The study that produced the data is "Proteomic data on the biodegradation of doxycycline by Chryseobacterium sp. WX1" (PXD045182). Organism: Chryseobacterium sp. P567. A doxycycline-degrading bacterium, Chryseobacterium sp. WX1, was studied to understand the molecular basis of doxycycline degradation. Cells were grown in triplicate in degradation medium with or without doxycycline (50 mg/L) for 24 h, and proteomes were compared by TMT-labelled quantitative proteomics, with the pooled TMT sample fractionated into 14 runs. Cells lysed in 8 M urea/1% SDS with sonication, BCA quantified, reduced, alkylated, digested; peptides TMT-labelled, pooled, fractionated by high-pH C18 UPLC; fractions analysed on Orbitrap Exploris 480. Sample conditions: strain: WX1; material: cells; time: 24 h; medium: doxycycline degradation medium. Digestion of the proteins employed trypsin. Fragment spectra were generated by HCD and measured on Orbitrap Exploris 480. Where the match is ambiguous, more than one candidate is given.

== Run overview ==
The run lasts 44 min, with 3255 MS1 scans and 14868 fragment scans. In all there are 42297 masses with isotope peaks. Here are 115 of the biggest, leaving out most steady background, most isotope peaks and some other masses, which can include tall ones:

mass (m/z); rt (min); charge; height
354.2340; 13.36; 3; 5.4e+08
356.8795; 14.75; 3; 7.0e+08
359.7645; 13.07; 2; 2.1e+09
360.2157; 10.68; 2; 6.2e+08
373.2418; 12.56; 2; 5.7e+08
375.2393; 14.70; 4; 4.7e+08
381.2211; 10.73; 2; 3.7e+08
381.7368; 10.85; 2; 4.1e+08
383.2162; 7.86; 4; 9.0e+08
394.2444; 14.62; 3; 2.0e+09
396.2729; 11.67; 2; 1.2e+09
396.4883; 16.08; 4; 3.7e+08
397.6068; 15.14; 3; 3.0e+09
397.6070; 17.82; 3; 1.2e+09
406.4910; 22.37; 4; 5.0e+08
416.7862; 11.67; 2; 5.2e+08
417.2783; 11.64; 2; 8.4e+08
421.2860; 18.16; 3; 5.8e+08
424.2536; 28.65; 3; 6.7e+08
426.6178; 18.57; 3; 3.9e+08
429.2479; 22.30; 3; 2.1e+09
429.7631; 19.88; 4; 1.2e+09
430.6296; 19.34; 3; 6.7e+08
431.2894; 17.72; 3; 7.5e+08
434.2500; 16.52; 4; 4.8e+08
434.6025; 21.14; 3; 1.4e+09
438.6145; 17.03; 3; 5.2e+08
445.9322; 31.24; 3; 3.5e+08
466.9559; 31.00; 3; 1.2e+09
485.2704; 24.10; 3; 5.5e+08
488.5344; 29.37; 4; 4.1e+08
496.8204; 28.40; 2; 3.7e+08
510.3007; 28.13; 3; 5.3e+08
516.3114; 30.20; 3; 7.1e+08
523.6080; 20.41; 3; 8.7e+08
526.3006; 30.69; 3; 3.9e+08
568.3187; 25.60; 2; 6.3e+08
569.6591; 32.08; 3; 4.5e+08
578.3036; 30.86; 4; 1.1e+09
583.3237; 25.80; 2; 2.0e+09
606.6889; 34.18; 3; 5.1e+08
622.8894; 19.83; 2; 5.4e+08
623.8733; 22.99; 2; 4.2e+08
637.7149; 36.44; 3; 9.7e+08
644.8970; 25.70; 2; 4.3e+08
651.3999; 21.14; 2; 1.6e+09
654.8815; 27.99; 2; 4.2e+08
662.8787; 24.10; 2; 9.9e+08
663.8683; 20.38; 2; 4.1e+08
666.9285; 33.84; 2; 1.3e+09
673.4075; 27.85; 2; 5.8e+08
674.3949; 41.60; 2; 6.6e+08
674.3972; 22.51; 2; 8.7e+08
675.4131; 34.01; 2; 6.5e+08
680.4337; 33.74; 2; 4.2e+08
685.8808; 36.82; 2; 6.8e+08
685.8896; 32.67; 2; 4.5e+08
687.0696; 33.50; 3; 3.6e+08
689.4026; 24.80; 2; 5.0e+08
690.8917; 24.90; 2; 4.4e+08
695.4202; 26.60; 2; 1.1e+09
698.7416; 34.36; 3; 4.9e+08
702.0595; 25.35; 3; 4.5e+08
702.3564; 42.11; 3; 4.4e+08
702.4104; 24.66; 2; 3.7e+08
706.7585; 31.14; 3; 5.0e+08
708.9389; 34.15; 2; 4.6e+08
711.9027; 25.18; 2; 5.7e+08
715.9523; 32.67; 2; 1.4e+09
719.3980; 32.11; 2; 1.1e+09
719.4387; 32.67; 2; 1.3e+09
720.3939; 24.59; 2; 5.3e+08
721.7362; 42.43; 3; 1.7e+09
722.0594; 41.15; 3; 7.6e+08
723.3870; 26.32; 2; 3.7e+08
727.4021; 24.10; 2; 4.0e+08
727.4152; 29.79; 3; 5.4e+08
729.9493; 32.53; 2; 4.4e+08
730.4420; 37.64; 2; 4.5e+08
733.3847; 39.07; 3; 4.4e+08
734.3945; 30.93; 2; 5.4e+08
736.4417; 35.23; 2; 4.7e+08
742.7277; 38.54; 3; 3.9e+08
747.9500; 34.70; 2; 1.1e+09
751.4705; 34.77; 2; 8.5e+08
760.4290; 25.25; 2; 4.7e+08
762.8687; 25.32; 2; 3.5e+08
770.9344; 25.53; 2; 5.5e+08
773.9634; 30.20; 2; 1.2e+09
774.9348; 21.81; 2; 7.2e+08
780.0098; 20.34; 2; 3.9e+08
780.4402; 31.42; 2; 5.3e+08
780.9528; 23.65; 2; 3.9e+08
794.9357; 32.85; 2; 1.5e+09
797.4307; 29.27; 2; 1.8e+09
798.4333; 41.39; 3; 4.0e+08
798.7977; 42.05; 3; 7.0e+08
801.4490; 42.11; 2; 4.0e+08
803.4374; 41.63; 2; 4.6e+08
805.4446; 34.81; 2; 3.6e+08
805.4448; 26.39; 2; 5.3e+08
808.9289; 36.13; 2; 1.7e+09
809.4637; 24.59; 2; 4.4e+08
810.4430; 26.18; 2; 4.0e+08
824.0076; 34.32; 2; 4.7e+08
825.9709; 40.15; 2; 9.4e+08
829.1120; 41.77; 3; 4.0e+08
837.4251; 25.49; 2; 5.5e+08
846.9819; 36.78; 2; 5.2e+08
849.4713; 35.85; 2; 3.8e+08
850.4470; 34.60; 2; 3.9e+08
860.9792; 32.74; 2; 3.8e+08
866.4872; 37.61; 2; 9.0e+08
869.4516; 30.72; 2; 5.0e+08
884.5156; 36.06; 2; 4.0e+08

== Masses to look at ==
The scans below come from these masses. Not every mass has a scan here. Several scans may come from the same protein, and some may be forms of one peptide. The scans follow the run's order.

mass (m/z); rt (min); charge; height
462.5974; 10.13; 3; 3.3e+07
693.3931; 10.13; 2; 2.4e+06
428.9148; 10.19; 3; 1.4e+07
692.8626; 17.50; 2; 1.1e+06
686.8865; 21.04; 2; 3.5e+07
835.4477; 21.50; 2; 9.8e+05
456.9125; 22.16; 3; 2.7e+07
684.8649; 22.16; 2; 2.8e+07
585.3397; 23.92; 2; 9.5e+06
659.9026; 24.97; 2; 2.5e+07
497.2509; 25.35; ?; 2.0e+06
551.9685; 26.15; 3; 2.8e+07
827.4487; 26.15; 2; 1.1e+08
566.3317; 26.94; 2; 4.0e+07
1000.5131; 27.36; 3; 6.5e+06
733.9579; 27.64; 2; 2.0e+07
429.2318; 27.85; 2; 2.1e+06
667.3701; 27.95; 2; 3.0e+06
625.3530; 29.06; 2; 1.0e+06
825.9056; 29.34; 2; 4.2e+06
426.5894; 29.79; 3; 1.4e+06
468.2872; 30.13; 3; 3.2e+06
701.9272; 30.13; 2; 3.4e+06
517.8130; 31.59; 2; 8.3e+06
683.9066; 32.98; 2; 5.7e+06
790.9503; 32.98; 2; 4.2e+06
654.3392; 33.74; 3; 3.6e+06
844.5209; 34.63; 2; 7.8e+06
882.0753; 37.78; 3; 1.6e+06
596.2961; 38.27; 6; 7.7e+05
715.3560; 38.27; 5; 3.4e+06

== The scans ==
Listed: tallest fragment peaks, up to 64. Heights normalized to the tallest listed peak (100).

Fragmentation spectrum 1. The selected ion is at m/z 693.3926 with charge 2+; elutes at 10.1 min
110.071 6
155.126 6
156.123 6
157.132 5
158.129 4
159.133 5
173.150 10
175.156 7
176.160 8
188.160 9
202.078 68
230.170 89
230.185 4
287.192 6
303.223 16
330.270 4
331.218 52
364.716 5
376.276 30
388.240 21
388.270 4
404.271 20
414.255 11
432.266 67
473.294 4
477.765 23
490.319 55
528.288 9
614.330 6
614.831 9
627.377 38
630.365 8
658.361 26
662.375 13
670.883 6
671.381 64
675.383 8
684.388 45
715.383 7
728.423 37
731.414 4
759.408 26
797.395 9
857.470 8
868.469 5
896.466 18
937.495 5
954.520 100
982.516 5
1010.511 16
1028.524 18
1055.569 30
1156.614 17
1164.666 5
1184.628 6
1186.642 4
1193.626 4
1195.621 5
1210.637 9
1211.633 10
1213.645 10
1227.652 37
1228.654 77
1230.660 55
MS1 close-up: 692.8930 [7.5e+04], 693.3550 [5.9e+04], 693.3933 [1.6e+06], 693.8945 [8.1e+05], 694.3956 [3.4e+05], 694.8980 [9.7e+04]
Candidates: {"[+229.1629]-TTPETHNK[+229.1629]": "99%"}
From: glutaryl-CoA dehydrogenase (ETF) (EG352_01720, A0AAD0YPS6, Chryseobacterium indologenes)
Ion assignments: 954.520 y6 | 230.170 tag ion | 432.266 b2 | 490.319 y2 | 331.218 b1 | 684.388 parent-H2O 2+ | 627.377 y3 | 728.423 y4 | 376.276 y1 | 1055.569 y7 | 759.408 b5 | 658.361 b4 | 477.765 y6 2+ | 404.271 a2 | 896.466 b6 | 1010.511 b7 | 303.223 a1 | 414.255 b2-H2O | 528.288 y7 2+ | 630.365 a4 | 857.470 y5 | 110.071 H immonium | 982.516 a7 | 868.469 a6 | 937.495 y6-NH3 | 364.716 y4 2+ | 731.414 a5 | 473.294 y2-NH3

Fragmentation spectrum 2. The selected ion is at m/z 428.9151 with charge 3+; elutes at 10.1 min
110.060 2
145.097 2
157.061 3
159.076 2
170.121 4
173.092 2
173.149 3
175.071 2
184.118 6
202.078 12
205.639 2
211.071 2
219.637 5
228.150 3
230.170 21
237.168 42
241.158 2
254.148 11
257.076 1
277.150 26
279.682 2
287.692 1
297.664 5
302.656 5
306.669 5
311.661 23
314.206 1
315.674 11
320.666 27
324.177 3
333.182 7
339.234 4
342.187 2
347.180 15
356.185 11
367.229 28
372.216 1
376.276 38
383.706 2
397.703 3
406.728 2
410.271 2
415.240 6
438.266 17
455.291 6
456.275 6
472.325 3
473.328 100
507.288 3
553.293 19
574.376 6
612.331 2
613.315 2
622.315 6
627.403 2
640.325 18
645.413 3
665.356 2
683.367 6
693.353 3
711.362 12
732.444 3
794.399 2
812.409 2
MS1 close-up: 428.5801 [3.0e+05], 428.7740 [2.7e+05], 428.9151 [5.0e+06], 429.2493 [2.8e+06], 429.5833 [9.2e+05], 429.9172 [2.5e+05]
Candidates: {"[+229.1629]-HAN[+0.9840]SATPK[+229.1629]": "99%"}
From: ribonucleoside-diphosphate reductase (EG352_10485, A0A5R9PML1, Chryseobacterium indologenes)
Ion assignments: 473.328 y2 | 237.168 y2 2+ | 376.276 y1 | 367.229 b1 | 320.666 b4 2+ | 277.150 b3 2+ | 311.661 b4-H2O 2+ | 230.170 tag ion | 553.293 b3 | 640.325 b4 | 438.266 b2 | 347.180 b5-H2O 2+ | 711.362 b5 | 356.185 b5 2+ | 622.315 b4-H2O | 574.376 y3 | 184.118 b1 2+ | 683.367 a5 | 219.637 b2 2+ | 339.234 a1 | 693.353 b5-H2O | 645.413 y4 | 397.703 b6-H2O 2+ | 732.444 y5 | 612.331 a4 | 410.271 a2 | 145.097 internal-AT-CO | 159.076 internal-SA | 173.092 internal-AT | 794.399 b6-H2O | 812.409 b6 | 627.403 y4-H2O | 314.206 y4-H2O 2+ | 287.692 y3 2+

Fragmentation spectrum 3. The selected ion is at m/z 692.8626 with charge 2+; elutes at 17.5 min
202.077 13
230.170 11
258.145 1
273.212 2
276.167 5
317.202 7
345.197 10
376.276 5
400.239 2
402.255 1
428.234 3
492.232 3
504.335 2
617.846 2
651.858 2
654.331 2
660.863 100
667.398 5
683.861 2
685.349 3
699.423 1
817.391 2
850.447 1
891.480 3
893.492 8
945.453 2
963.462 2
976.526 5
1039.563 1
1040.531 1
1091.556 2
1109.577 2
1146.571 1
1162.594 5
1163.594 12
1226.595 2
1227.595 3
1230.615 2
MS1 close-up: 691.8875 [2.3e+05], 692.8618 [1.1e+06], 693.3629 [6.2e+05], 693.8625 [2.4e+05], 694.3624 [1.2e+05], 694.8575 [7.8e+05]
Candidates: {"[+229.1629]-DM[+15.9949]PEYQK[+229.1629]": "99%"}
From: NADH-quinone oxidoreductase subunit B (nuoB, A0A0N0ZV60, Chryseobacterium indologenes)
Ion assignments: 660.863 parent-CH4SO 2+ | 230.170 tag ion | 345.197 b1 | 893.492 y5 | 317.202 a1 | 976.526 y6-CH4SO | 376.276 y1 | 667.398 y3 | 428.234 b2-CH4SO | 492.232 b2 | 945.453 b6-CH4SO | 504.335 y2 | 817.391 b5-CH4SO | 654.331 b4-CH4SO | 683.861 parent-H2O 2+ | 1040.531 y6

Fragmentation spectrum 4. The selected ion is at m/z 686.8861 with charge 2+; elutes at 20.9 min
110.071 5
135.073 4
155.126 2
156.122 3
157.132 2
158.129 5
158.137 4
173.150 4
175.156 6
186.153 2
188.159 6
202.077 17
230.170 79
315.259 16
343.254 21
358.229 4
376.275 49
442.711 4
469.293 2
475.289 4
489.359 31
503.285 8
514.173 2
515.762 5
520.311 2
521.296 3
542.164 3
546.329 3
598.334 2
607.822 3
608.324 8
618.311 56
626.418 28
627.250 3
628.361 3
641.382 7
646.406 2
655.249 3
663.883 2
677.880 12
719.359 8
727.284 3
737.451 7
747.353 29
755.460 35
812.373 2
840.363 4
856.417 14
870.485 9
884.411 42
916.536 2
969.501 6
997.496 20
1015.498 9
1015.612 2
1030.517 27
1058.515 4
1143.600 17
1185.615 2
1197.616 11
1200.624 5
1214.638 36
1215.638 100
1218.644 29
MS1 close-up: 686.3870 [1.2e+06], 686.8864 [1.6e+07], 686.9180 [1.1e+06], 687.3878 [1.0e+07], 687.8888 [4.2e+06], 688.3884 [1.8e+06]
Candidates: {"[+229.1629]-LC[+57.0215]DEHLK[+229.1629]": "99%"}
From: Ribosome-recycling factor (frr, A0A411DTN5, Chryseobacterium indologenes)
Ion assignments: 230.170 tag ion | 618.311 b3 | 376.275 y1 | 884.411 b5 | 755.460 y4 | 489.359 y2 | 747.353 b4 | 626.418 y3 | 1030.517 y6 | 343.254 b1 | 997.496 b6 | 315.259 a1 | 856.417 a5 | 677.880 parent-H2O 2+ | 870.485 y5 | 503.285 b2 | 719.359 a4 | 737.451 y4-H2O | 969.501 a6 | 110.071 H immonium | 515.762 y6 2+ | 475.289 a2 | 442.711 b5 2+ | 542.164 internal-C[+57.0215]DEH

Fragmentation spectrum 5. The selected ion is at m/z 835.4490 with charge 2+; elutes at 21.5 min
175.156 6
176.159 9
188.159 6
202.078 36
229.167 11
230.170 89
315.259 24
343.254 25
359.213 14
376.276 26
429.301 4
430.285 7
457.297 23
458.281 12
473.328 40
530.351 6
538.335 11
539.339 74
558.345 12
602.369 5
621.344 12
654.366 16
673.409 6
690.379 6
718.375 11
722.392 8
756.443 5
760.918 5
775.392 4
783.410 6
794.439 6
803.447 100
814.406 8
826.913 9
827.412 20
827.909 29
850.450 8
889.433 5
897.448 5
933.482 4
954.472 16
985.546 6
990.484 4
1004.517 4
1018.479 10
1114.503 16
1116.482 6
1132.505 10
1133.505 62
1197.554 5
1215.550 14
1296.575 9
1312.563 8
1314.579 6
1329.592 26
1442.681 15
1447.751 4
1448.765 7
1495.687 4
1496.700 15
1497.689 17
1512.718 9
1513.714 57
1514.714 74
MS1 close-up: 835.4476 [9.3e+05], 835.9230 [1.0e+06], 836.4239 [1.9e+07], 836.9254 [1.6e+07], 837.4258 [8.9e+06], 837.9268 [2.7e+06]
Candidates: {"[+229.1629]-EVYTQM[+15.9949]AEPK[+229.1629]": "90%"}
From: NADH-quinone oxidoreductase subunit B (nuoB, A0A0N0ZV60, Chryseobacterium indologenes)
Ion assignments: 803.447 parent-CH4SO 2+ | 230.170 tag ion | 473.328 y2 | 376.276 y1 | 359.213 b1 | 458.281 b2 | 621.344 b3 | 722.392 b4 | 850.450 b5 | 430.285 a2 | 673.409 y4 | 985.546 y7-CH4SO | 602.369 y3 | 756.443 y5-CH4SO | 933.482 b6-CH4SO

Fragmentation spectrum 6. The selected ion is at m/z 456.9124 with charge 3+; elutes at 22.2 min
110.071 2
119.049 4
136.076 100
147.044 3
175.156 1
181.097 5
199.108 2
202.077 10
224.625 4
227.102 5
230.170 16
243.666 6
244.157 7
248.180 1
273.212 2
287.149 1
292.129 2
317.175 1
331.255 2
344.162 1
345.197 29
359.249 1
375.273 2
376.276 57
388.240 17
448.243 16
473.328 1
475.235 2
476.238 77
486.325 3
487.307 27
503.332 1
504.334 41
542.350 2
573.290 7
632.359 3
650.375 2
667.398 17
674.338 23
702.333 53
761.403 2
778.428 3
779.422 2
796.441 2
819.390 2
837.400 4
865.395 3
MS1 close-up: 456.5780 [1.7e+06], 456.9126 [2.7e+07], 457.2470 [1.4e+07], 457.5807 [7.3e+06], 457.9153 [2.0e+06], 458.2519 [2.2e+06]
Compared with scan 3, this peptide measures about 16.00 Da lighter. Recurring here: scan 3's b1, y1, y2 and y3. Shifted by that mass: scan 3's b2 to 476.238.
Candidates: {"[+229.1629]-DMPEYQK[+229.1629]": "99%"}
From: NADH-quinone oxidoreductase subunit B (nuoB, A0A0N0ZV60, Chryseobacterium indologenes)
Ion assignments: 136.076 Y immonium | 476.238 b2 | 376.276 y1 | 702.333 b4 | 504.334 y2 | 345.197 b1 | 487.307 y2-NH3 | 674.338 a4 | 667.398 y3 | 448.243 a2 | 230.170 tag ion | 244.157 y2-NH3 2+ | 573.290 b3 | 227.102 internal-PE | 837.400 a5 | 778.428 y4-H2O | 486.325 y2-H2O | 865.395 b5 | 650.375 y3-NH3 | 199.108 internal-PE-CO | 796.441 y4 | 292.129 internal-YQ | 359.249 y1-NH3

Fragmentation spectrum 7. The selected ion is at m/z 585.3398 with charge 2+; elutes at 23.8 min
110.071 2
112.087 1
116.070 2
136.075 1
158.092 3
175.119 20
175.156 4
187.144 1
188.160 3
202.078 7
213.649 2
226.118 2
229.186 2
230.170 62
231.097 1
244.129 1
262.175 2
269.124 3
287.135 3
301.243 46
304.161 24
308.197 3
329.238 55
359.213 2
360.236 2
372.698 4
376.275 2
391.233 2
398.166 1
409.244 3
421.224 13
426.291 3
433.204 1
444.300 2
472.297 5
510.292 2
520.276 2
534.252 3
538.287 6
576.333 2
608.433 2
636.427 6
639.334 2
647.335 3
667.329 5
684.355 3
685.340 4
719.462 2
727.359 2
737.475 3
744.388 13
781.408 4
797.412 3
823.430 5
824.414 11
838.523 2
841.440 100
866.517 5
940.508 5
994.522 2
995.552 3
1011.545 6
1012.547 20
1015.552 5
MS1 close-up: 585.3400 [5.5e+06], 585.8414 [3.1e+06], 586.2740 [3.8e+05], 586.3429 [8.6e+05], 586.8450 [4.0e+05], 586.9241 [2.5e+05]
Candidates: {"[+229.1629]-VPPLTEER": "99%"}
From: Ribosome-recycling factor (frr, A0A411DTN5, Chryseobacterium indologenes)
Ion assignments: 841.440 y7 | 230.170 tag ion | 329.238 b1 | 301.243 a1 | 304.161 y2 | 175.119 y1 | 421.224 y7 2+ | 744.388 y6 | 824.414 y7-NH3 | 636.427 b4 | 538.287 internal-PPLTE | 866.517 b6 | 667.329 internal-PPLTEE | 823.430 y7-H2O | 372.698 y6 2+ | 995.552 b7 | 737.475 b5 | 308.197 internal-PPL | 409.244 internal-PPLT | 647.335 y5 | 158.092 y1-NH3 | 534.252 y4 | 426.291 b2 | 287.135 y2-NH3 | 576.333 parent-H2O 2+ | 608.433 a4 | 727.359 y6-NH3 | 719.462 b5-H2O | 838.523 a6 | 112.087 R-NH3 immonium | 231.097 internal-TE | 433.204 y3

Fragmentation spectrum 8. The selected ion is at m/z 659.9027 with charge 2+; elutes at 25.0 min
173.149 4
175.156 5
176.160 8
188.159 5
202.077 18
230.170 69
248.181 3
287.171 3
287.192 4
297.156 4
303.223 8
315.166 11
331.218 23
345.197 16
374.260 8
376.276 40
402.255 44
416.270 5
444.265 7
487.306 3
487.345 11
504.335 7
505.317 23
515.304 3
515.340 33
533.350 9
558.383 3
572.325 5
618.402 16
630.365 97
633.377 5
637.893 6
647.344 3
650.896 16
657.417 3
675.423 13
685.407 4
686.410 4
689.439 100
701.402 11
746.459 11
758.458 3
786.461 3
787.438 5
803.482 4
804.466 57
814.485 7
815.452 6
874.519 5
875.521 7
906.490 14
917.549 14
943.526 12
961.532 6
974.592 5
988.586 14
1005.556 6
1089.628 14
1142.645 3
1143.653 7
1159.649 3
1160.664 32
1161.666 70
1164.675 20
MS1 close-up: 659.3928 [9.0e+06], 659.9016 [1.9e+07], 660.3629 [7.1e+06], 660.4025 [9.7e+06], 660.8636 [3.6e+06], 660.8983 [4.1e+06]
Candidates: {"[+229.1629]-TAIN[+0.9840]AIEK[+229.1629]": "99%"}
From: Ribosome-recycling factor (frr, A0A411DTN5, Chryseobacterium indologenes)
Ion assignments: 689.439 y4 | 630.365 b4 | 230.170 tag ion | 804.466 y5 | 402.255 b2 | 376.276 y1 | 515.340 b3 | 505.317 y2 | 331.218 b1 | 650.896 parent-H2O 2+ | 618.402 y3 | 988.586 y7 | 917.549 y6 | 943.526 b7 | 487.345 a3 | 701.402 b5 | 303.223 a1 | 374.260 a2 | 814.485 b6 | 787.438 y5-NH3 | 487.306 y2-H2O | 786.461 y5-H2O

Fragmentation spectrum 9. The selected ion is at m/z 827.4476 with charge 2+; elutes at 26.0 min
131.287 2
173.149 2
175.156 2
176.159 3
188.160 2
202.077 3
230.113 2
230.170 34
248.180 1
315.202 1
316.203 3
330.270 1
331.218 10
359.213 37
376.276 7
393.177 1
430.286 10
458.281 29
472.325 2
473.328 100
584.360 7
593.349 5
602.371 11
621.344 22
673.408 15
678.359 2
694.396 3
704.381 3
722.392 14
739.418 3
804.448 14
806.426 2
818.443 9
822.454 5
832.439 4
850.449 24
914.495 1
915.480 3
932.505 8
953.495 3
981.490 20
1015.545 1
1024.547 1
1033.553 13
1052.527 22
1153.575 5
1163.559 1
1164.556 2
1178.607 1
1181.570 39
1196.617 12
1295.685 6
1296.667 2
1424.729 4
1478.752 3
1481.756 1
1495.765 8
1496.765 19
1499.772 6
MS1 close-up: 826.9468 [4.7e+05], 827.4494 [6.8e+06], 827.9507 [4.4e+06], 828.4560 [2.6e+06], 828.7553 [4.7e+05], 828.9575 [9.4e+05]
Relative to scan 5, this peptide measures about 16.00 Da lighter. The peaks in common include that scan's b2, b3, b4, b5, y1, y2, y3 and y4.
Candidates: {"[+229.1629]-EVYTQMAEPK[+229.1629]": "99%"}
From: NADH-quinone oxidoreductase subunit B (nuoB, A0A0N0ZV60, Chryseobacterium indologenes)
Ion assignments: 473.328 y2 | 1181.570 b8 | 359.213 b1 | 230.170 tag ion | 458.281 b2 | 850.449 b5 | 1052.527 b7 | 621.344 b3 | 981.490 b6 | 673.408 y4 | 722.392 b4 | 804.448 y5 | 1033.553 y7 | 1196.617 y8 | 602.371 y3 | 331.218 a1 | 430.286 a2 | 818.443 parent-H2O 2+ | 932.505 y6 | 376.276 y1 | 584.360 y3-H2O | 1295.685 y9 | 593.349 a3 | 1153.575 a8 | 822.454 a5 | 832.439 b5-H2O | 915.480 y6-NH3 | 953.495 a6 | 704.381 b4-H2O | 694.396 a4 | 230.113 internal-TQ | 1164.556 b8-H2O isotope | 1163.559 b8-H2O | 914.495 y6-H2O | 1015.545 y7-H2O | 393.177 internal-YTQ | 1178.607 y8-H2O

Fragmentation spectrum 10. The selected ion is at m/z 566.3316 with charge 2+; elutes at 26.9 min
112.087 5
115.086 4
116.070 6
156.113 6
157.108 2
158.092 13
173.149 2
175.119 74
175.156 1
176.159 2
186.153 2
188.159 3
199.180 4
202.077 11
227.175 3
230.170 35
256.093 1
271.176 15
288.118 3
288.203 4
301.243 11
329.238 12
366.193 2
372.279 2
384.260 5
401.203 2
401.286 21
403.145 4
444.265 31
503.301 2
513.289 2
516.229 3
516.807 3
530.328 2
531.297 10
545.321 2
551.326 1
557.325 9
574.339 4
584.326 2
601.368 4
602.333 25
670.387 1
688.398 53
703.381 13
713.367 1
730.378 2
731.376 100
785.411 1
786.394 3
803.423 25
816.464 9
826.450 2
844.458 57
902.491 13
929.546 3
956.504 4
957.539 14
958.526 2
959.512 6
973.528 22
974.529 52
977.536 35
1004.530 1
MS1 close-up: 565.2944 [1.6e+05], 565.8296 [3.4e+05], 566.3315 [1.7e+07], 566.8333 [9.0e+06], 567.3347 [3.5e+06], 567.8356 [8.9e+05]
Candidates: {"[+229.1629]-VDSAELLR": "99%"}
From: TIGR01777 family protein (EU348_15875, A0A411DQH0, Chryseobacterium indologenes)
Ion assignments: 731.376 b5 | 175.119 y1 | 844.458 b6 | 688.398 y6 | 230.170 tag ion | 444.265 b2 | 602.333 b4 | 803.423 y7 | 401.286 y3 | 271.176 y2-NH3 | 957.539 b7 | 703.381 a5 | 158.092 y1-NH3 | 329.238 b1 | 301.243 a1 | 531.297 b3 | 816.464 a6 | 557.325 parent-H2O 2+ | 112.087 R-NH3 immonium | 384.260 y3-NH3 | 288.203 y2 | 199.180 internal-LL-CO | 574.339 a4 | 403.145 internal-DSAE | 601.368 y5 | 786.394 y7-NH3 | 288.118 internal-SAE | 929.546 a7 | 227.175 internal-LL | 826.450 b6-H2O | 503.301 a3 | 157.108 y1-H2O | 530.328 y4 | 513.289 b3-H2O | 401.203 internal-SAEL | 584.326 b4-H2O | 785.411 y7-H2O | 713.367 b5-H2O | 670.387 y6-H2O

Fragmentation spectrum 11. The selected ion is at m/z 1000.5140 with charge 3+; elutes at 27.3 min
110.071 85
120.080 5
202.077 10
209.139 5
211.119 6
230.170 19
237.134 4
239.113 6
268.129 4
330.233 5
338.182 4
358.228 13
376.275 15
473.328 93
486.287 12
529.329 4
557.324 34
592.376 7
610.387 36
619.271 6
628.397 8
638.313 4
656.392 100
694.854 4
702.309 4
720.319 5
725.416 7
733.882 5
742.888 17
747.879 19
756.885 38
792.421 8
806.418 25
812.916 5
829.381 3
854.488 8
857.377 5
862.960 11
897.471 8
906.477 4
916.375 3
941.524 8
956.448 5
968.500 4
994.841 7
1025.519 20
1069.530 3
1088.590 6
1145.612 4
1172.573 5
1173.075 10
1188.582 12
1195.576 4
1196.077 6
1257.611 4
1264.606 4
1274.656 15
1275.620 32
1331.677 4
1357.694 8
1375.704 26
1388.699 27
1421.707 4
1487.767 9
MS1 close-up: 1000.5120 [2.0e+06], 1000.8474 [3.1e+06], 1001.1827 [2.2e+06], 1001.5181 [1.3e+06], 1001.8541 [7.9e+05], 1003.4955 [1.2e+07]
Candidates: no reliable match

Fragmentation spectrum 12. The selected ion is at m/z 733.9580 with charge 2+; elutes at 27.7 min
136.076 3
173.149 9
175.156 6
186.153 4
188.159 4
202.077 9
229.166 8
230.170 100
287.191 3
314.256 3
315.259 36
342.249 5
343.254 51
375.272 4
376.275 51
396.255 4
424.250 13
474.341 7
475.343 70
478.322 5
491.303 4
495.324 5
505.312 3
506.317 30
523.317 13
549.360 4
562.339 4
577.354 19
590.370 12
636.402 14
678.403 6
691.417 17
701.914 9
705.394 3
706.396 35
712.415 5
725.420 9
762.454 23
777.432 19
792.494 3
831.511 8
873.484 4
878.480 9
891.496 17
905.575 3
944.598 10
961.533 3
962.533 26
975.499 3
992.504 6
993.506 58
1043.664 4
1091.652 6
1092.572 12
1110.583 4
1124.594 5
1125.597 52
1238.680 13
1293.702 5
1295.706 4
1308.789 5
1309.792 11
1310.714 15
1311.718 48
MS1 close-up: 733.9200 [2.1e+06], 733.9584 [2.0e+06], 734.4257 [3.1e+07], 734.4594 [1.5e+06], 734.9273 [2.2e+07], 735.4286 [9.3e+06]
Candidates: {"[+229.1629]-GHVLVGLADK[+229.1629]": "99%"}
From: Alpha/beta hydrolase (EU348_06875, A0A411DKM3, Chryseobacterium indologenes)
Ion assignments: 230.170 tag ion | 376.275 y1 | 636.402 b4 | 523.317 b3 | 424.250 b2 | 944.598 y7 | 831.511 y6 | 495.324 a3 | 1043.664 y8 | 396.255 a2 | 562.339 y3 | 491.303 y2 | 505.312 b3-H2O | 287.191 b1 | 792.494 b6 | 905.575 b7

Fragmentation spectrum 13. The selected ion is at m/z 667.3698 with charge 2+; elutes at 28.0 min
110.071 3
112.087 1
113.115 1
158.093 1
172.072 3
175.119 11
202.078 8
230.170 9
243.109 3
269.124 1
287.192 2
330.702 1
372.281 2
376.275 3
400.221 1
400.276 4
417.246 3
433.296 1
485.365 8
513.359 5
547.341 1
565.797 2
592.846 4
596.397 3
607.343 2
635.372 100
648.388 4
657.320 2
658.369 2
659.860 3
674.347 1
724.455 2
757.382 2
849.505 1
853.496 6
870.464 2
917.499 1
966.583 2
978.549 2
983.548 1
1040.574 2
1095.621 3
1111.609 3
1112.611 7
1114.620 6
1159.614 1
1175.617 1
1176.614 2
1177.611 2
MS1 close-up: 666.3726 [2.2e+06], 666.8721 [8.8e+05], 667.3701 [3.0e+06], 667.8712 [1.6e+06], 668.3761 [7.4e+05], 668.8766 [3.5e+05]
Candidates: {"[+229.1629]-GLIM[+15.9949]QELER": "99%"}
From: glutaryl-CoA dehydrogenase (ETF) (EG352_01720, A0AAD0YPS6, Chryseobacterium indologenes)
Ion assignments: 635.372 parent-CH4SO 2+ | 175.119 y1 | 230.170 tag ion | 485.365 a3 | 853.496 b6-CH4SO | 513.359 b3 | 400.276 b2 | 1095.621 b8-CH4SO | 417.246 y3 | 596.397 b4-CH4SO | 757.382 y6-CH4SO | 372.281 a2 | 966.583 b7-CH4SO | 870.464 y7-CH4SO | 287.192 b1 | 724.455 b5-CH4SO | 658.369 parent-H2O 2+ | 657.320 y5-NH3 | 917.499 b6 | 158.093 y1-NH3 | 983.548 y8-CH4SO | 674.347 y5 | 1159.614 b8 | 112.087 R-NH3 immonium | 400.221 y3-NH3

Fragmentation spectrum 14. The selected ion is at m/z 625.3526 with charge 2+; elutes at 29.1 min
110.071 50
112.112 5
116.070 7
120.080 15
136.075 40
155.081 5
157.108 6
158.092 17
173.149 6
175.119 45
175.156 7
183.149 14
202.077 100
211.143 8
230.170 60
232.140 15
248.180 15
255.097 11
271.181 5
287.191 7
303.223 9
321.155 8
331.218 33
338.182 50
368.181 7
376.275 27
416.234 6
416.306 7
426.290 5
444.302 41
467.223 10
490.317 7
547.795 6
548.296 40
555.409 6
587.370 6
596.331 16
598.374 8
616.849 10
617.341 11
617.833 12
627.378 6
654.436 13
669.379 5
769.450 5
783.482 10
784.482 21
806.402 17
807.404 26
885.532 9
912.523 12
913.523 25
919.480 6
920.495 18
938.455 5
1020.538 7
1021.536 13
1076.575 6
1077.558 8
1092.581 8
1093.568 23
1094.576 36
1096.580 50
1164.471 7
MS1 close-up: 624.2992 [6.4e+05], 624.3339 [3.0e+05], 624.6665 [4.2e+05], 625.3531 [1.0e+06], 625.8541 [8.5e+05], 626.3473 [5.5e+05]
Candidates: {"[+229.1629]-TLPIEEYR": "99%"}
From: Homoserine dehydrogenase (EG352_17555, A0A5R9PWI7, Chryseobacterium indologenes)
Ion assignments: 230.170 tag ion | 338.182 y2 | 175.119 y1 | 444.302 b2 | 136.075 Y immonium | 331.218 b1 | 158.092 y1-NH3 | 806.402 y6 | 654.436 b4 | 912.523 b6 | 783.482 b5 | 467.223 y3 | 303.223 a1 | 321.155 y2-NH3 | 416.306 a2 | 157.108 y1-H2O | 919.480 y7 | 426.290 b2-H2O

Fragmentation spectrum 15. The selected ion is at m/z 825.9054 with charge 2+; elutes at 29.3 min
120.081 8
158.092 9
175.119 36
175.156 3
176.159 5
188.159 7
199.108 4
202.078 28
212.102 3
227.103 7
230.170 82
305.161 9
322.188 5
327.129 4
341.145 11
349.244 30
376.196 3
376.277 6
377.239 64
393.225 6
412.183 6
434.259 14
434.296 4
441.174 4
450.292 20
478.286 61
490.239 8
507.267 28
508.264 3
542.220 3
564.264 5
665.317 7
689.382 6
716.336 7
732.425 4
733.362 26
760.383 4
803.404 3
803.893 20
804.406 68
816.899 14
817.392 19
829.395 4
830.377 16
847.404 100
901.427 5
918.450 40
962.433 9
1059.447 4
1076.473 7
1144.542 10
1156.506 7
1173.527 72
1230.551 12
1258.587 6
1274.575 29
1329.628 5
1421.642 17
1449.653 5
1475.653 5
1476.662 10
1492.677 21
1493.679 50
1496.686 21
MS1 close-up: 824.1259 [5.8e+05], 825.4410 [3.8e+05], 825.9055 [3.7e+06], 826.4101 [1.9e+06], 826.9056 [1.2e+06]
Candidates: no peptide assigned

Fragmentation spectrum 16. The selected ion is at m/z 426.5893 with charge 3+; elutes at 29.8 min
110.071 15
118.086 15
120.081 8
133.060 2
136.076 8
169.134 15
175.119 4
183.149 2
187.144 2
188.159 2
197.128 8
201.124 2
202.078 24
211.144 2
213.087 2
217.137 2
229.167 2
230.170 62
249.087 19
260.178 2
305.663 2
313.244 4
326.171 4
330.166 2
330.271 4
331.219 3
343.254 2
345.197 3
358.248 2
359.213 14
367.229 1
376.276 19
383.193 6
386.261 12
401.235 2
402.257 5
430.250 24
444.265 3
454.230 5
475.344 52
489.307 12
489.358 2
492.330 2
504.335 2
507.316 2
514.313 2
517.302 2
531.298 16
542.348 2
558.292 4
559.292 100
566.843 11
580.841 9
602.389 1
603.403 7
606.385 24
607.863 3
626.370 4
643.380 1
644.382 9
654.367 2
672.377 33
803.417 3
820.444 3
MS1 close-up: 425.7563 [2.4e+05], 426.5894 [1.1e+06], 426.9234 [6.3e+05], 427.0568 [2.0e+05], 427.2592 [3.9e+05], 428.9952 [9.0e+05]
Candidates: {"[+229.1629]-EAEIMK[+229.1629]V": "98%"}
From: Ribosome-recycling factor (frr, A0A411DTN5, Chryseobacterium indologenes)
Ion assignments: 559.292 b3 | 230.170 tag ion | 475.344 y2 | 672.377 b4 | 430.250 b2 | 606.385 y3 | 531.298 a3 | 118.086 y1 | 359.213 b1 | 489.307 internal-MK[+229.1629] | 580.841 b6 2+ | 644.382 a4 | 402.257 a2 | 803.417 b5 | 331.219 a1 | 654.367 b4-H2O | 602.389 internal-IMK[+229.1629]

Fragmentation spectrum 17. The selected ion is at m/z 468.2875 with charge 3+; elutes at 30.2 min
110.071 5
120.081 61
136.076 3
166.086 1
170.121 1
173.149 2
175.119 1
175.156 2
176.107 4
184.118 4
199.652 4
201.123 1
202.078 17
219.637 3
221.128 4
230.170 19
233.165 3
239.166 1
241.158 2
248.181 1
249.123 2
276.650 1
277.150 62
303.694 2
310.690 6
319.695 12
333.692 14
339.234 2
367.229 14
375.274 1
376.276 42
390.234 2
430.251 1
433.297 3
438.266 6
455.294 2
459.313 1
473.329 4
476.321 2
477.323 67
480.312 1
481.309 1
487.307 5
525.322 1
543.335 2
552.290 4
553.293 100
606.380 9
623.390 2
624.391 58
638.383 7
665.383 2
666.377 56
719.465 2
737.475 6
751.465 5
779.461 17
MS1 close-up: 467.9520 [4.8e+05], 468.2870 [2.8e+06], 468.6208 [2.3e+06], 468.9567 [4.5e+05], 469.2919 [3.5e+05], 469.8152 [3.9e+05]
Candidates: {"[+229.1629]-HADLLFTK[+229.1629]": "99%"}
From: DEAD/DEAH box helicase (EU348_09465, A0A411DM06, Chryseobacterium indologenes)
Ion assignments: 553.293 b3 | 477.323 y2 | 277.150 b3 2+ | 120.081 F immonium | 624.391 y3 | 666.377 b4 | 376.276 y1 | 230.170 tag ion | 779.461 b5 | 333.692 b4 2+ | 367.229 b1 | 606.380 y3-H2O | 638.383 a4 | 438.266 b2 | 737.475 y4 | 110.071 H immonium | 751.465 a5 | 184.118 b1 2+ | 221.128 internal-FT-CO | 219.637 b2 2+ | 390.234 b5 2+ | 303.694 y3-H2O 2+ | 249.123 internal-FT | 339.234 a1 | 719.465 y4-H2O | 459.313 y2-H2O | 239.166 y2 2+

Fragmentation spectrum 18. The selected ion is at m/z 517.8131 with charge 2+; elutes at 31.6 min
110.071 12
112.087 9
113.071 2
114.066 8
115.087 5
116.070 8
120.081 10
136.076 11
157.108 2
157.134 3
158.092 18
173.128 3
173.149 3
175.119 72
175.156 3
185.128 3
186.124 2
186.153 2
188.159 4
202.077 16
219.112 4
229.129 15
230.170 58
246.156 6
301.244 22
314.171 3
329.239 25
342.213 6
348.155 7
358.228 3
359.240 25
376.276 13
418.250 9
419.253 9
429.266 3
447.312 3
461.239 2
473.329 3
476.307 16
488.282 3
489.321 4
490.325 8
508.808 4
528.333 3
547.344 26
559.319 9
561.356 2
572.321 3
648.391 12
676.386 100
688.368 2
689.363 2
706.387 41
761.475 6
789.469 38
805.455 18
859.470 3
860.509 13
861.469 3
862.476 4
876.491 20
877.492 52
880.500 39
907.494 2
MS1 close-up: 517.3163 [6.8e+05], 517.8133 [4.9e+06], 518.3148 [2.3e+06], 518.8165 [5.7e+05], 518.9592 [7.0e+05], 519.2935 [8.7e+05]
Candidates: {"[+229.1629]-VFAELAR": "99%"}
From: Homoserine dehydrogenase (EG352_17555, A0A5R9PWI7, Chryseobacterium indologenes)
Ion assignments: 676.386 b4 | 175.119 y1 | 230.170 tag ion | 706.387 y6 | 789.469 b5 | 547.344 b3 | 329.239 b1 | 359.240 y3 | 301.244 a1 | 158.092 y1-NH3 | 476.307 b2 | 229.129 y2-NH3 | 860.509 b6 | 648.391 a4 | 120.081 F immonium | 112.087 R-NH3 immonium | 559.319 y5 | 348.155 internal-FAE | 761.475 a5 | 342.213 y3-NH3 | 246.156 y2 | 219.112 internal-FA | 508.808 parent-H2O 2+ | 185.128 internal-LA | 488.282 y4 | 314.171 internal-AEL | 157.134 internal-LA-CO | 461.239 internal-FAEL | 689.363 y6-NH3 | 157.108 y1-H2O

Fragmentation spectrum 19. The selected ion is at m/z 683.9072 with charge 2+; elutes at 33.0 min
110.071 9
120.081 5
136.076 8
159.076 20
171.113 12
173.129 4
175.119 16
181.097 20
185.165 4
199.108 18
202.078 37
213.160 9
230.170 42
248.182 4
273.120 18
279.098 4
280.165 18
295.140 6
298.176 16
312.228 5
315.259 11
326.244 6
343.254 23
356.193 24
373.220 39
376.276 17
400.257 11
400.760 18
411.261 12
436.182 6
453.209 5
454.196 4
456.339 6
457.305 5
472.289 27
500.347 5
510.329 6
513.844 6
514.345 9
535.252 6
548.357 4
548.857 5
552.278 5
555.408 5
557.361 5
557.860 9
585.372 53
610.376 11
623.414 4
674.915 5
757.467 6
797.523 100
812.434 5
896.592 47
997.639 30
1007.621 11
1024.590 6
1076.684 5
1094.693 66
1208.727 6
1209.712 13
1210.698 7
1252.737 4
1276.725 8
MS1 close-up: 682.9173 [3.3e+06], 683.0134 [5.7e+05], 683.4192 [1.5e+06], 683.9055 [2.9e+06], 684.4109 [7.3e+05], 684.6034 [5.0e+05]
Candidates: {"TGNPTVLVLVPTR": "99%"}
From: DEAD/DEAH box helicase (EU348_09465, A0A411DM06, Chryseobacterium indologenes)
Ion assignments: 797.523 y7 | 1094.693 y10 | 585.372 y5 | 896.592 y8 | 373.220 y3 | 997.639 y9 | 472.289 y4 | 356.193 y3-NH3 | 159.076 b2 | 181.097 internal-PT-H2O | 199.108 internal-PT | 280.165 internal-PTV-H2O | 273.120 b3 | 298.176 internal-PTV | 175.119 y1 | 171.113 internal-PT-CO | 411.261 internal-PTVL | 213.160 internal-VL | 1208.727 y11 | 326.244 internal-LVL | 510.329 internal-PTVLV | 453.209 b5-H2O | 1076.684 y10-H2O | 312.228 internal-VLV | 552.278 b6-H2O | 185.165 internal-VL-CO | 454.196 b5-NH3 | 623.414 internal-PTVLVL

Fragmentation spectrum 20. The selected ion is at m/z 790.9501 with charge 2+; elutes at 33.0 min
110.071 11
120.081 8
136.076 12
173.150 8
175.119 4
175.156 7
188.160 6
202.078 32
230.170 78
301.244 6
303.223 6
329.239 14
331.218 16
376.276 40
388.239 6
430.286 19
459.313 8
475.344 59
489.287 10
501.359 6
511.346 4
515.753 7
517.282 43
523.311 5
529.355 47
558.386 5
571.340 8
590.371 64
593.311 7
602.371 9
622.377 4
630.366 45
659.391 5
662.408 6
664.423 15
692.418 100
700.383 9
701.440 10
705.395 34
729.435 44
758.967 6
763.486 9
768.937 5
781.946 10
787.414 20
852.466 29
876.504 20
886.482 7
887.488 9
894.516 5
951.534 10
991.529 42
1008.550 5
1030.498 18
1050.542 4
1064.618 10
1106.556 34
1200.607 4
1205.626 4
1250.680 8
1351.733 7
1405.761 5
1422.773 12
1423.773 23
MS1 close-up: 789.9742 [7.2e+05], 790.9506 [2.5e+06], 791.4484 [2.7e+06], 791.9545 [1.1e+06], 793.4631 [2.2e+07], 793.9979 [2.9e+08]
Candidates: {"[+229.1629]-TGELVFN[+0.9840]DVK[+229.1629]": "99%"}
From: glutaryl-CoA dehydrogenase (ETF) (EG352_01720, A0AAD0YPS6, Chryseobacterium indologenes)
Ion assignments: 230.170 tag ion | 590.371 y3 | 475.344 y2 | 630.366 b4 | 729.435 b5 | 517.282 b3 | 991.529 b7 | 376.276 y1 | 1106.556 b8 | 705.395 y4 | 852.466 y5 | 876.504 b6 | 331.218 b1 | 781.946 parent-H2O 2+ | 951.534 y6 | 489.287 a3 | 1064.618 y7 | 701.440 a5 | 602.371 a4 | 120.081 F immonium | 1250.680 y9 | 388.239 b2 | 303.223 a1 | 1205.626 b9

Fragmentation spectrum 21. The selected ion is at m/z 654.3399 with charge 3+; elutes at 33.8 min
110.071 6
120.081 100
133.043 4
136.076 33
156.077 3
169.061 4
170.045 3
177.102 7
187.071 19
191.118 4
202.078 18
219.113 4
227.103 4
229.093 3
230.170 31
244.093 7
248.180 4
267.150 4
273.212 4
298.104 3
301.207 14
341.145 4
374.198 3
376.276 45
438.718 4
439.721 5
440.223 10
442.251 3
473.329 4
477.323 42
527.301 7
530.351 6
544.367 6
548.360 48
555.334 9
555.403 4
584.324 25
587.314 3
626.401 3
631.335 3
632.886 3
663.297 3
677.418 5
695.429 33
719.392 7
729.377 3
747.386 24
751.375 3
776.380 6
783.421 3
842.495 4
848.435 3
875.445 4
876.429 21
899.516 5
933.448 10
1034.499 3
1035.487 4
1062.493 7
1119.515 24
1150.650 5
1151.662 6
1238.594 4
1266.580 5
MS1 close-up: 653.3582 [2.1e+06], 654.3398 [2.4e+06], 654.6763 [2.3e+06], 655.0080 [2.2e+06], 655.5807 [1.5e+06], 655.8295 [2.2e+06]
Candidates: {"[+229.1629]-APEGYEGEGFFATK[+229.1629]": "99%"}
From: NADH-quinone oxidoreductase subunit B (nuoB, A0A0N0ZV60, Chryseobacterium indologenes)
Ion assignments: 120.081 F immonium | 548.360 y3 | 376.276 y1 | 477.323 y2 | 136.076 Y immonium | 695.429 y4 | 230.170 tag ion | 584.324 b4 | 747.386 b5 | 1119.515 b9 | 876.429 b6 | 187.071 internal-EG | 301.207 b1 | 933.448 b7 | 719.392 a5 | 1062.493 b8 | 527.301 b3 | 244.093 internal-GEG | 530.351 y3-H2O | 1266.580 b10 | 899.516 y6 | 677.418 y4-H2O | 227.103 internal-PE | 1238.594 a10 | 191.118 internal-FA-CO | 219.113 internal-FA | 169.061 internal-EG-H2O | 273.212 a1 | 842.495 y5 | 1034.499 a8 | 848.435 a6 | 729.377 b5-H2O

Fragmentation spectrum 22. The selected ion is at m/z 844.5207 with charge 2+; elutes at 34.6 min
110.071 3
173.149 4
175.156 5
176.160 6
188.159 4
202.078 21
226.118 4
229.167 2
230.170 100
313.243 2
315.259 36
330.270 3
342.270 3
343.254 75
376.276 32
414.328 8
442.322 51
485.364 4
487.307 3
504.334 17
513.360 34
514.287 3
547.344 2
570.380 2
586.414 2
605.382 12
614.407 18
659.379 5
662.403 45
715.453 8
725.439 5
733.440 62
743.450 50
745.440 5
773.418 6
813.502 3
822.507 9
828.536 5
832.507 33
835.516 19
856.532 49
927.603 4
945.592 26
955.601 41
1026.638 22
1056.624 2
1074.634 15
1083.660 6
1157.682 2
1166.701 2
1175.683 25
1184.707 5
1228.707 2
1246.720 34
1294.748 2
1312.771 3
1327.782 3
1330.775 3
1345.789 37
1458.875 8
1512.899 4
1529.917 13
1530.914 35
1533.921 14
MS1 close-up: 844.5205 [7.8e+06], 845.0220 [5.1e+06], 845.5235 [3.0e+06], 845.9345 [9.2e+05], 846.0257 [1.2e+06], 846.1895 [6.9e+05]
Candidates: {"[+229.1629]-IVATELVAGTQK[+229.1629]": "99%"}
From: Patatin (EU348_09980, A0A411DMB3, Chryseobacterium indologenes)
Ion assignments: 230.170 tag ion | 343.254 b1 | 733.440 y5 | 442.322 b2 | 743.450 b5 | 856.532 b6 | 662.403 y4 | 955.601 b7 | 1345.789 y11 | 315.259 a1 | 513.360 b3 | 1246.720 y10 | 832.507 y6 | 376.276 y1 | 945.592 y7 | 1175.683 y9 | 1026.638 b8 | 835.516 parent-H2O 2+ | 614.407 b4 | 504.334 y2 | 1074.634 y8 | 605.382 y3 | 715.453 a5 | 414.328 a2 | 1083.660 b9 | 725.439 b5-H2O | 1184.707 b10 | 828.536 a6 | 485.364 a3 | 927.603 a7 | 1327.782 y11-H2O | 487.307 y2-NH3 | 1312.771 b11 | 1294.748 b11-H2O | 1056.624 y8-H2O | 1157.682 y9-H2O | 1228.707 y10-H2O | 1166.701 b10-H2O | 586.414 a4

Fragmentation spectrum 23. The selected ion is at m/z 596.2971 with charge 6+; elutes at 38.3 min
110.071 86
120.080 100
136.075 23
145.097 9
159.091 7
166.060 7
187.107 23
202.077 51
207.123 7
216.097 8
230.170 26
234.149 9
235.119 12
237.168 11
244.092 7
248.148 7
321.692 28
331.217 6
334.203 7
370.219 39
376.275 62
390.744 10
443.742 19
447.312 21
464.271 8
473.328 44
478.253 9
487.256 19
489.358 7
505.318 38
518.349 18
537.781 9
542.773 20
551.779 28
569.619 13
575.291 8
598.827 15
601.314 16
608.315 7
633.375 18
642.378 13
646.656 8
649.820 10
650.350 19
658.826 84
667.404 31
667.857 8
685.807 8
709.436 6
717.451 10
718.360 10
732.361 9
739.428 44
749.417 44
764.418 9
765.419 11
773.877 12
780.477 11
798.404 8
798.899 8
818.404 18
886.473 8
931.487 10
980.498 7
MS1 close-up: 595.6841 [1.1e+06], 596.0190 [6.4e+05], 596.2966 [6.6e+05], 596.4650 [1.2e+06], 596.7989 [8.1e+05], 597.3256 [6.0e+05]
Candidates: {"[+229.1629]-SFWVHSEVDFTADVQDFHSQLEPHEK[+229.1629]": "99%"}
From: ribonucleoside-diphosphate reductase (EG352_10485, A0A5R9PML1, Chryseobacterium indologenes)
Ion assignments: 120.080 F immonium | 110.071 H immonium | 658.826 b9 2+ | 376.275 y1 | 749.417 b4 | 739.428 y4 | 370.219 y4 2+ | 505.318 y2 | 551.779 b7 2+ | 321.692 y3 2+ | 230.170 tag ion | 542.773 b7-H2O 2+ | 443.742 b5 2+ | 487.256 b6 2+ | 650.350 b3 | 818.404 b12 2+ | 601.314 b8 2+ | 598.827 y8 2+ | 642.378 y3 | 235.119 internal-PH | 773.877 b11-H2O 2+ | 649.820 b9-H2O 2+ | 732.361 b10 2+ | 478.253 b6-H2O 2+ | 646.656 y14 3+ | 216.097 internal-SQ | 464.271 b2 | 798.899 y11 2+ isotope | 575.291 y12 3+ | 886.473 b5 | 798.404 y11 2+ | 244.092 internal-QD | 159.091 W immonium | 608.315 y13 3+ | 207.123 internal-PH-CO

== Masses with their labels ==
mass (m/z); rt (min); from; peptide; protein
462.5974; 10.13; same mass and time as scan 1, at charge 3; [+229.1629]-TTPETHNK[+229.1629]; glutaryl-CoA dehydrogenase (ETF) (A0AAD0YPS6)
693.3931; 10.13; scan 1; [+229.1629]-TTPETHNK[+229.1629]; glutaryl-CoA dehydrogenase (ETF) (A0AAD0YPS6)
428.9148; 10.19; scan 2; [+229.1629]-HAN[+0.9840]SATPK[+229.1629]; ribonucleoside-diphosphate reductase (A0A5R9PML1)
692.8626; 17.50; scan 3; [+229.1629]-DM[+15.9949]PEYQK[+229.1629]; nuoB
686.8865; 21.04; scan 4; [+229.1629]-LC[+57.0215]DEHLK[+229.1629]; frr
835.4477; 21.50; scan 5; [+229.1629]-EVYTQM[+15.9949]AEPK[+229.1629]; nuoB
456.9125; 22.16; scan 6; [+229.1629]-DMPEYQK[+229.1629]; nuoB
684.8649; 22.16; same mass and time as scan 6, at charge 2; [+229.1629]-DMPEYQK[+229.1629]; nuoB
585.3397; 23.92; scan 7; [+229.1629]-VPPLTEER; frr
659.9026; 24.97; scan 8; [+229.1629]-TAIN[+0.9840]AIEK[+229.1629]; frr
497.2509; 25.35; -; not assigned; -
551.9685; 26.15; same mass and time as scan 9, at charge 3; [+229.1629]-EVYTQMAEPK[+229.1629]; nuoB
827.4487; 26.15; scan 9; [+229.1629]-EVYTQMAEPK[+229.1629]; nuoB
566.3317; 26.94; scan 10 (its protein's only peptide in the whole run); [+229.1629]-VDSAELLR; TIGR01777 family protein (A0A411DQH0) (rests on one peptide)
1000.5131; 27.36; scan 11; not assigned; -
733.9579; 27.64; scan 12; [+229.1629]-GHVLVGLADK[+229.1629]; Alpha/beta hydrolase (A0A411DKM3)
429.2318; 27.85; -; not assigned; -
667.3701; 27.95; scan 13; [+229.1629]-GLIM[+15.9949]QELER; glutaryl-CoA dehydrogenase (ETF) (A0AAD0YPS6)
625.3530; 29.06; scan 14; [+229.1629]-TLPIEEYR; Homoserine dehydrogenase (A0A5R9PWI7)
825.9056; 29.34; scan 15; not assigned; -
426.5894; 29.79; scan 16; [+229.1629]-EAEIMK[+229.1629]V; frr
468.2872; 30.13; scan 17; [+229.1629]-HADLLFTK[+229.1629]; DEAD/DEAH box helicase (A0A411DM06)
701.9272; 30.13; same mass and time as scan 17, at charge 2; [+229.1629]-HADLLFTK[+229.1629]; DEAD/DEAH box helicase (A0A411DM06)
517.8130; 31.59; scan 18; [+229.1629]-VFAELAR; Homoserine dehydrogenase (A0A5R9PWI7)
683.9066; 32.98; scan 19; TGNPTVLVLVPTR; DEAD/DEAH box helicase (A0A411DM06)
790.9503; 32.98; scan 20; [+229.1629]-TGELVFN[+0.9840]DVK[+229.1629]; glutaryl-CoA dehydrogenase (ETF) (A0AAD0YPS6)
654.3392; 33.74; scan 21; [+229.1629]-APEGYEGEGFFATK[+229.1629]; nuoB
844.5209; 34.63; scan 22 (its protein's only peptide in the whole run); [+229.1629]-IVATELVAGTQK[+229.1629]; Patatin (A0A411DMB3) (rests on one peptide)
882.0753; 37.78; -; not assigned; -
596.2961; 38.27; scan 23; [+229.1629]-SFWVHSEVDFTADVQDFHSQLEPHEK[+229.1629]; ribonucleoside-diphosphate reductase (A0A5R9PML1)
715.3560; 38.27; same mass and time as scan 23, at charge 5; [+229.1629]-SFWVHSEVDFTADVQDFHSQLEPHEK[+229.1629]; ribonucleoside-diphosphate reductase (A0A5R9PML1)

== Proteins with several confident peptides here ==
- Scans 1, 13 and 20: 3 peptides of glutaryl-CoA dehydrogenase (ETF) (EG352_01720, A0AAD0YPS6, Chryseobacterium indologenes). These scans cover residues 84-92, 204-211 and 219-228 of its 392 residues.
- Scans 2 and 23: 2 peptides of ribonucleoside-diphosphate reductase (EG352_10485, A0A5R9PML1, Chryseobacterium indologenes). These scans cover residues 28-53 and 139-146 of its 324 residues.
- Scans 3, 5, 6, 9 and 21: 3 peptides of NADH-quinone oxidoreductase subunit B (nuoB, A0A0N0ZV60, Chryseobacterium indologenes). These scans cover residues 14-27, 98-107 and 171-177 of its 186 residues.
- Scans 4, 7, 8 and 16: 4 peptides of Ribosome-recycling factor (frr, A0A411DTN5, Chryseobacterium indologenes). These scans cover residues 75-82, 104-111, 169-175 and 178-184 of its 184 residues.
- Scans 14 and 18: 2 peptides of Homoserine dehydrogenase (EG352_17555, A0A5R9PWI7, Chryseobacterium indologenes). These scans cover residues 107-113 and 274-281 of its 512 residues.
- Scans 17 and 19: 2 peptides of DEAD/DEAH box helicase (EU348_09465, A0A411DM06, Chryseobacterium indologenes). These scans cover residues 71-83 and 257-264 of its 450 residues.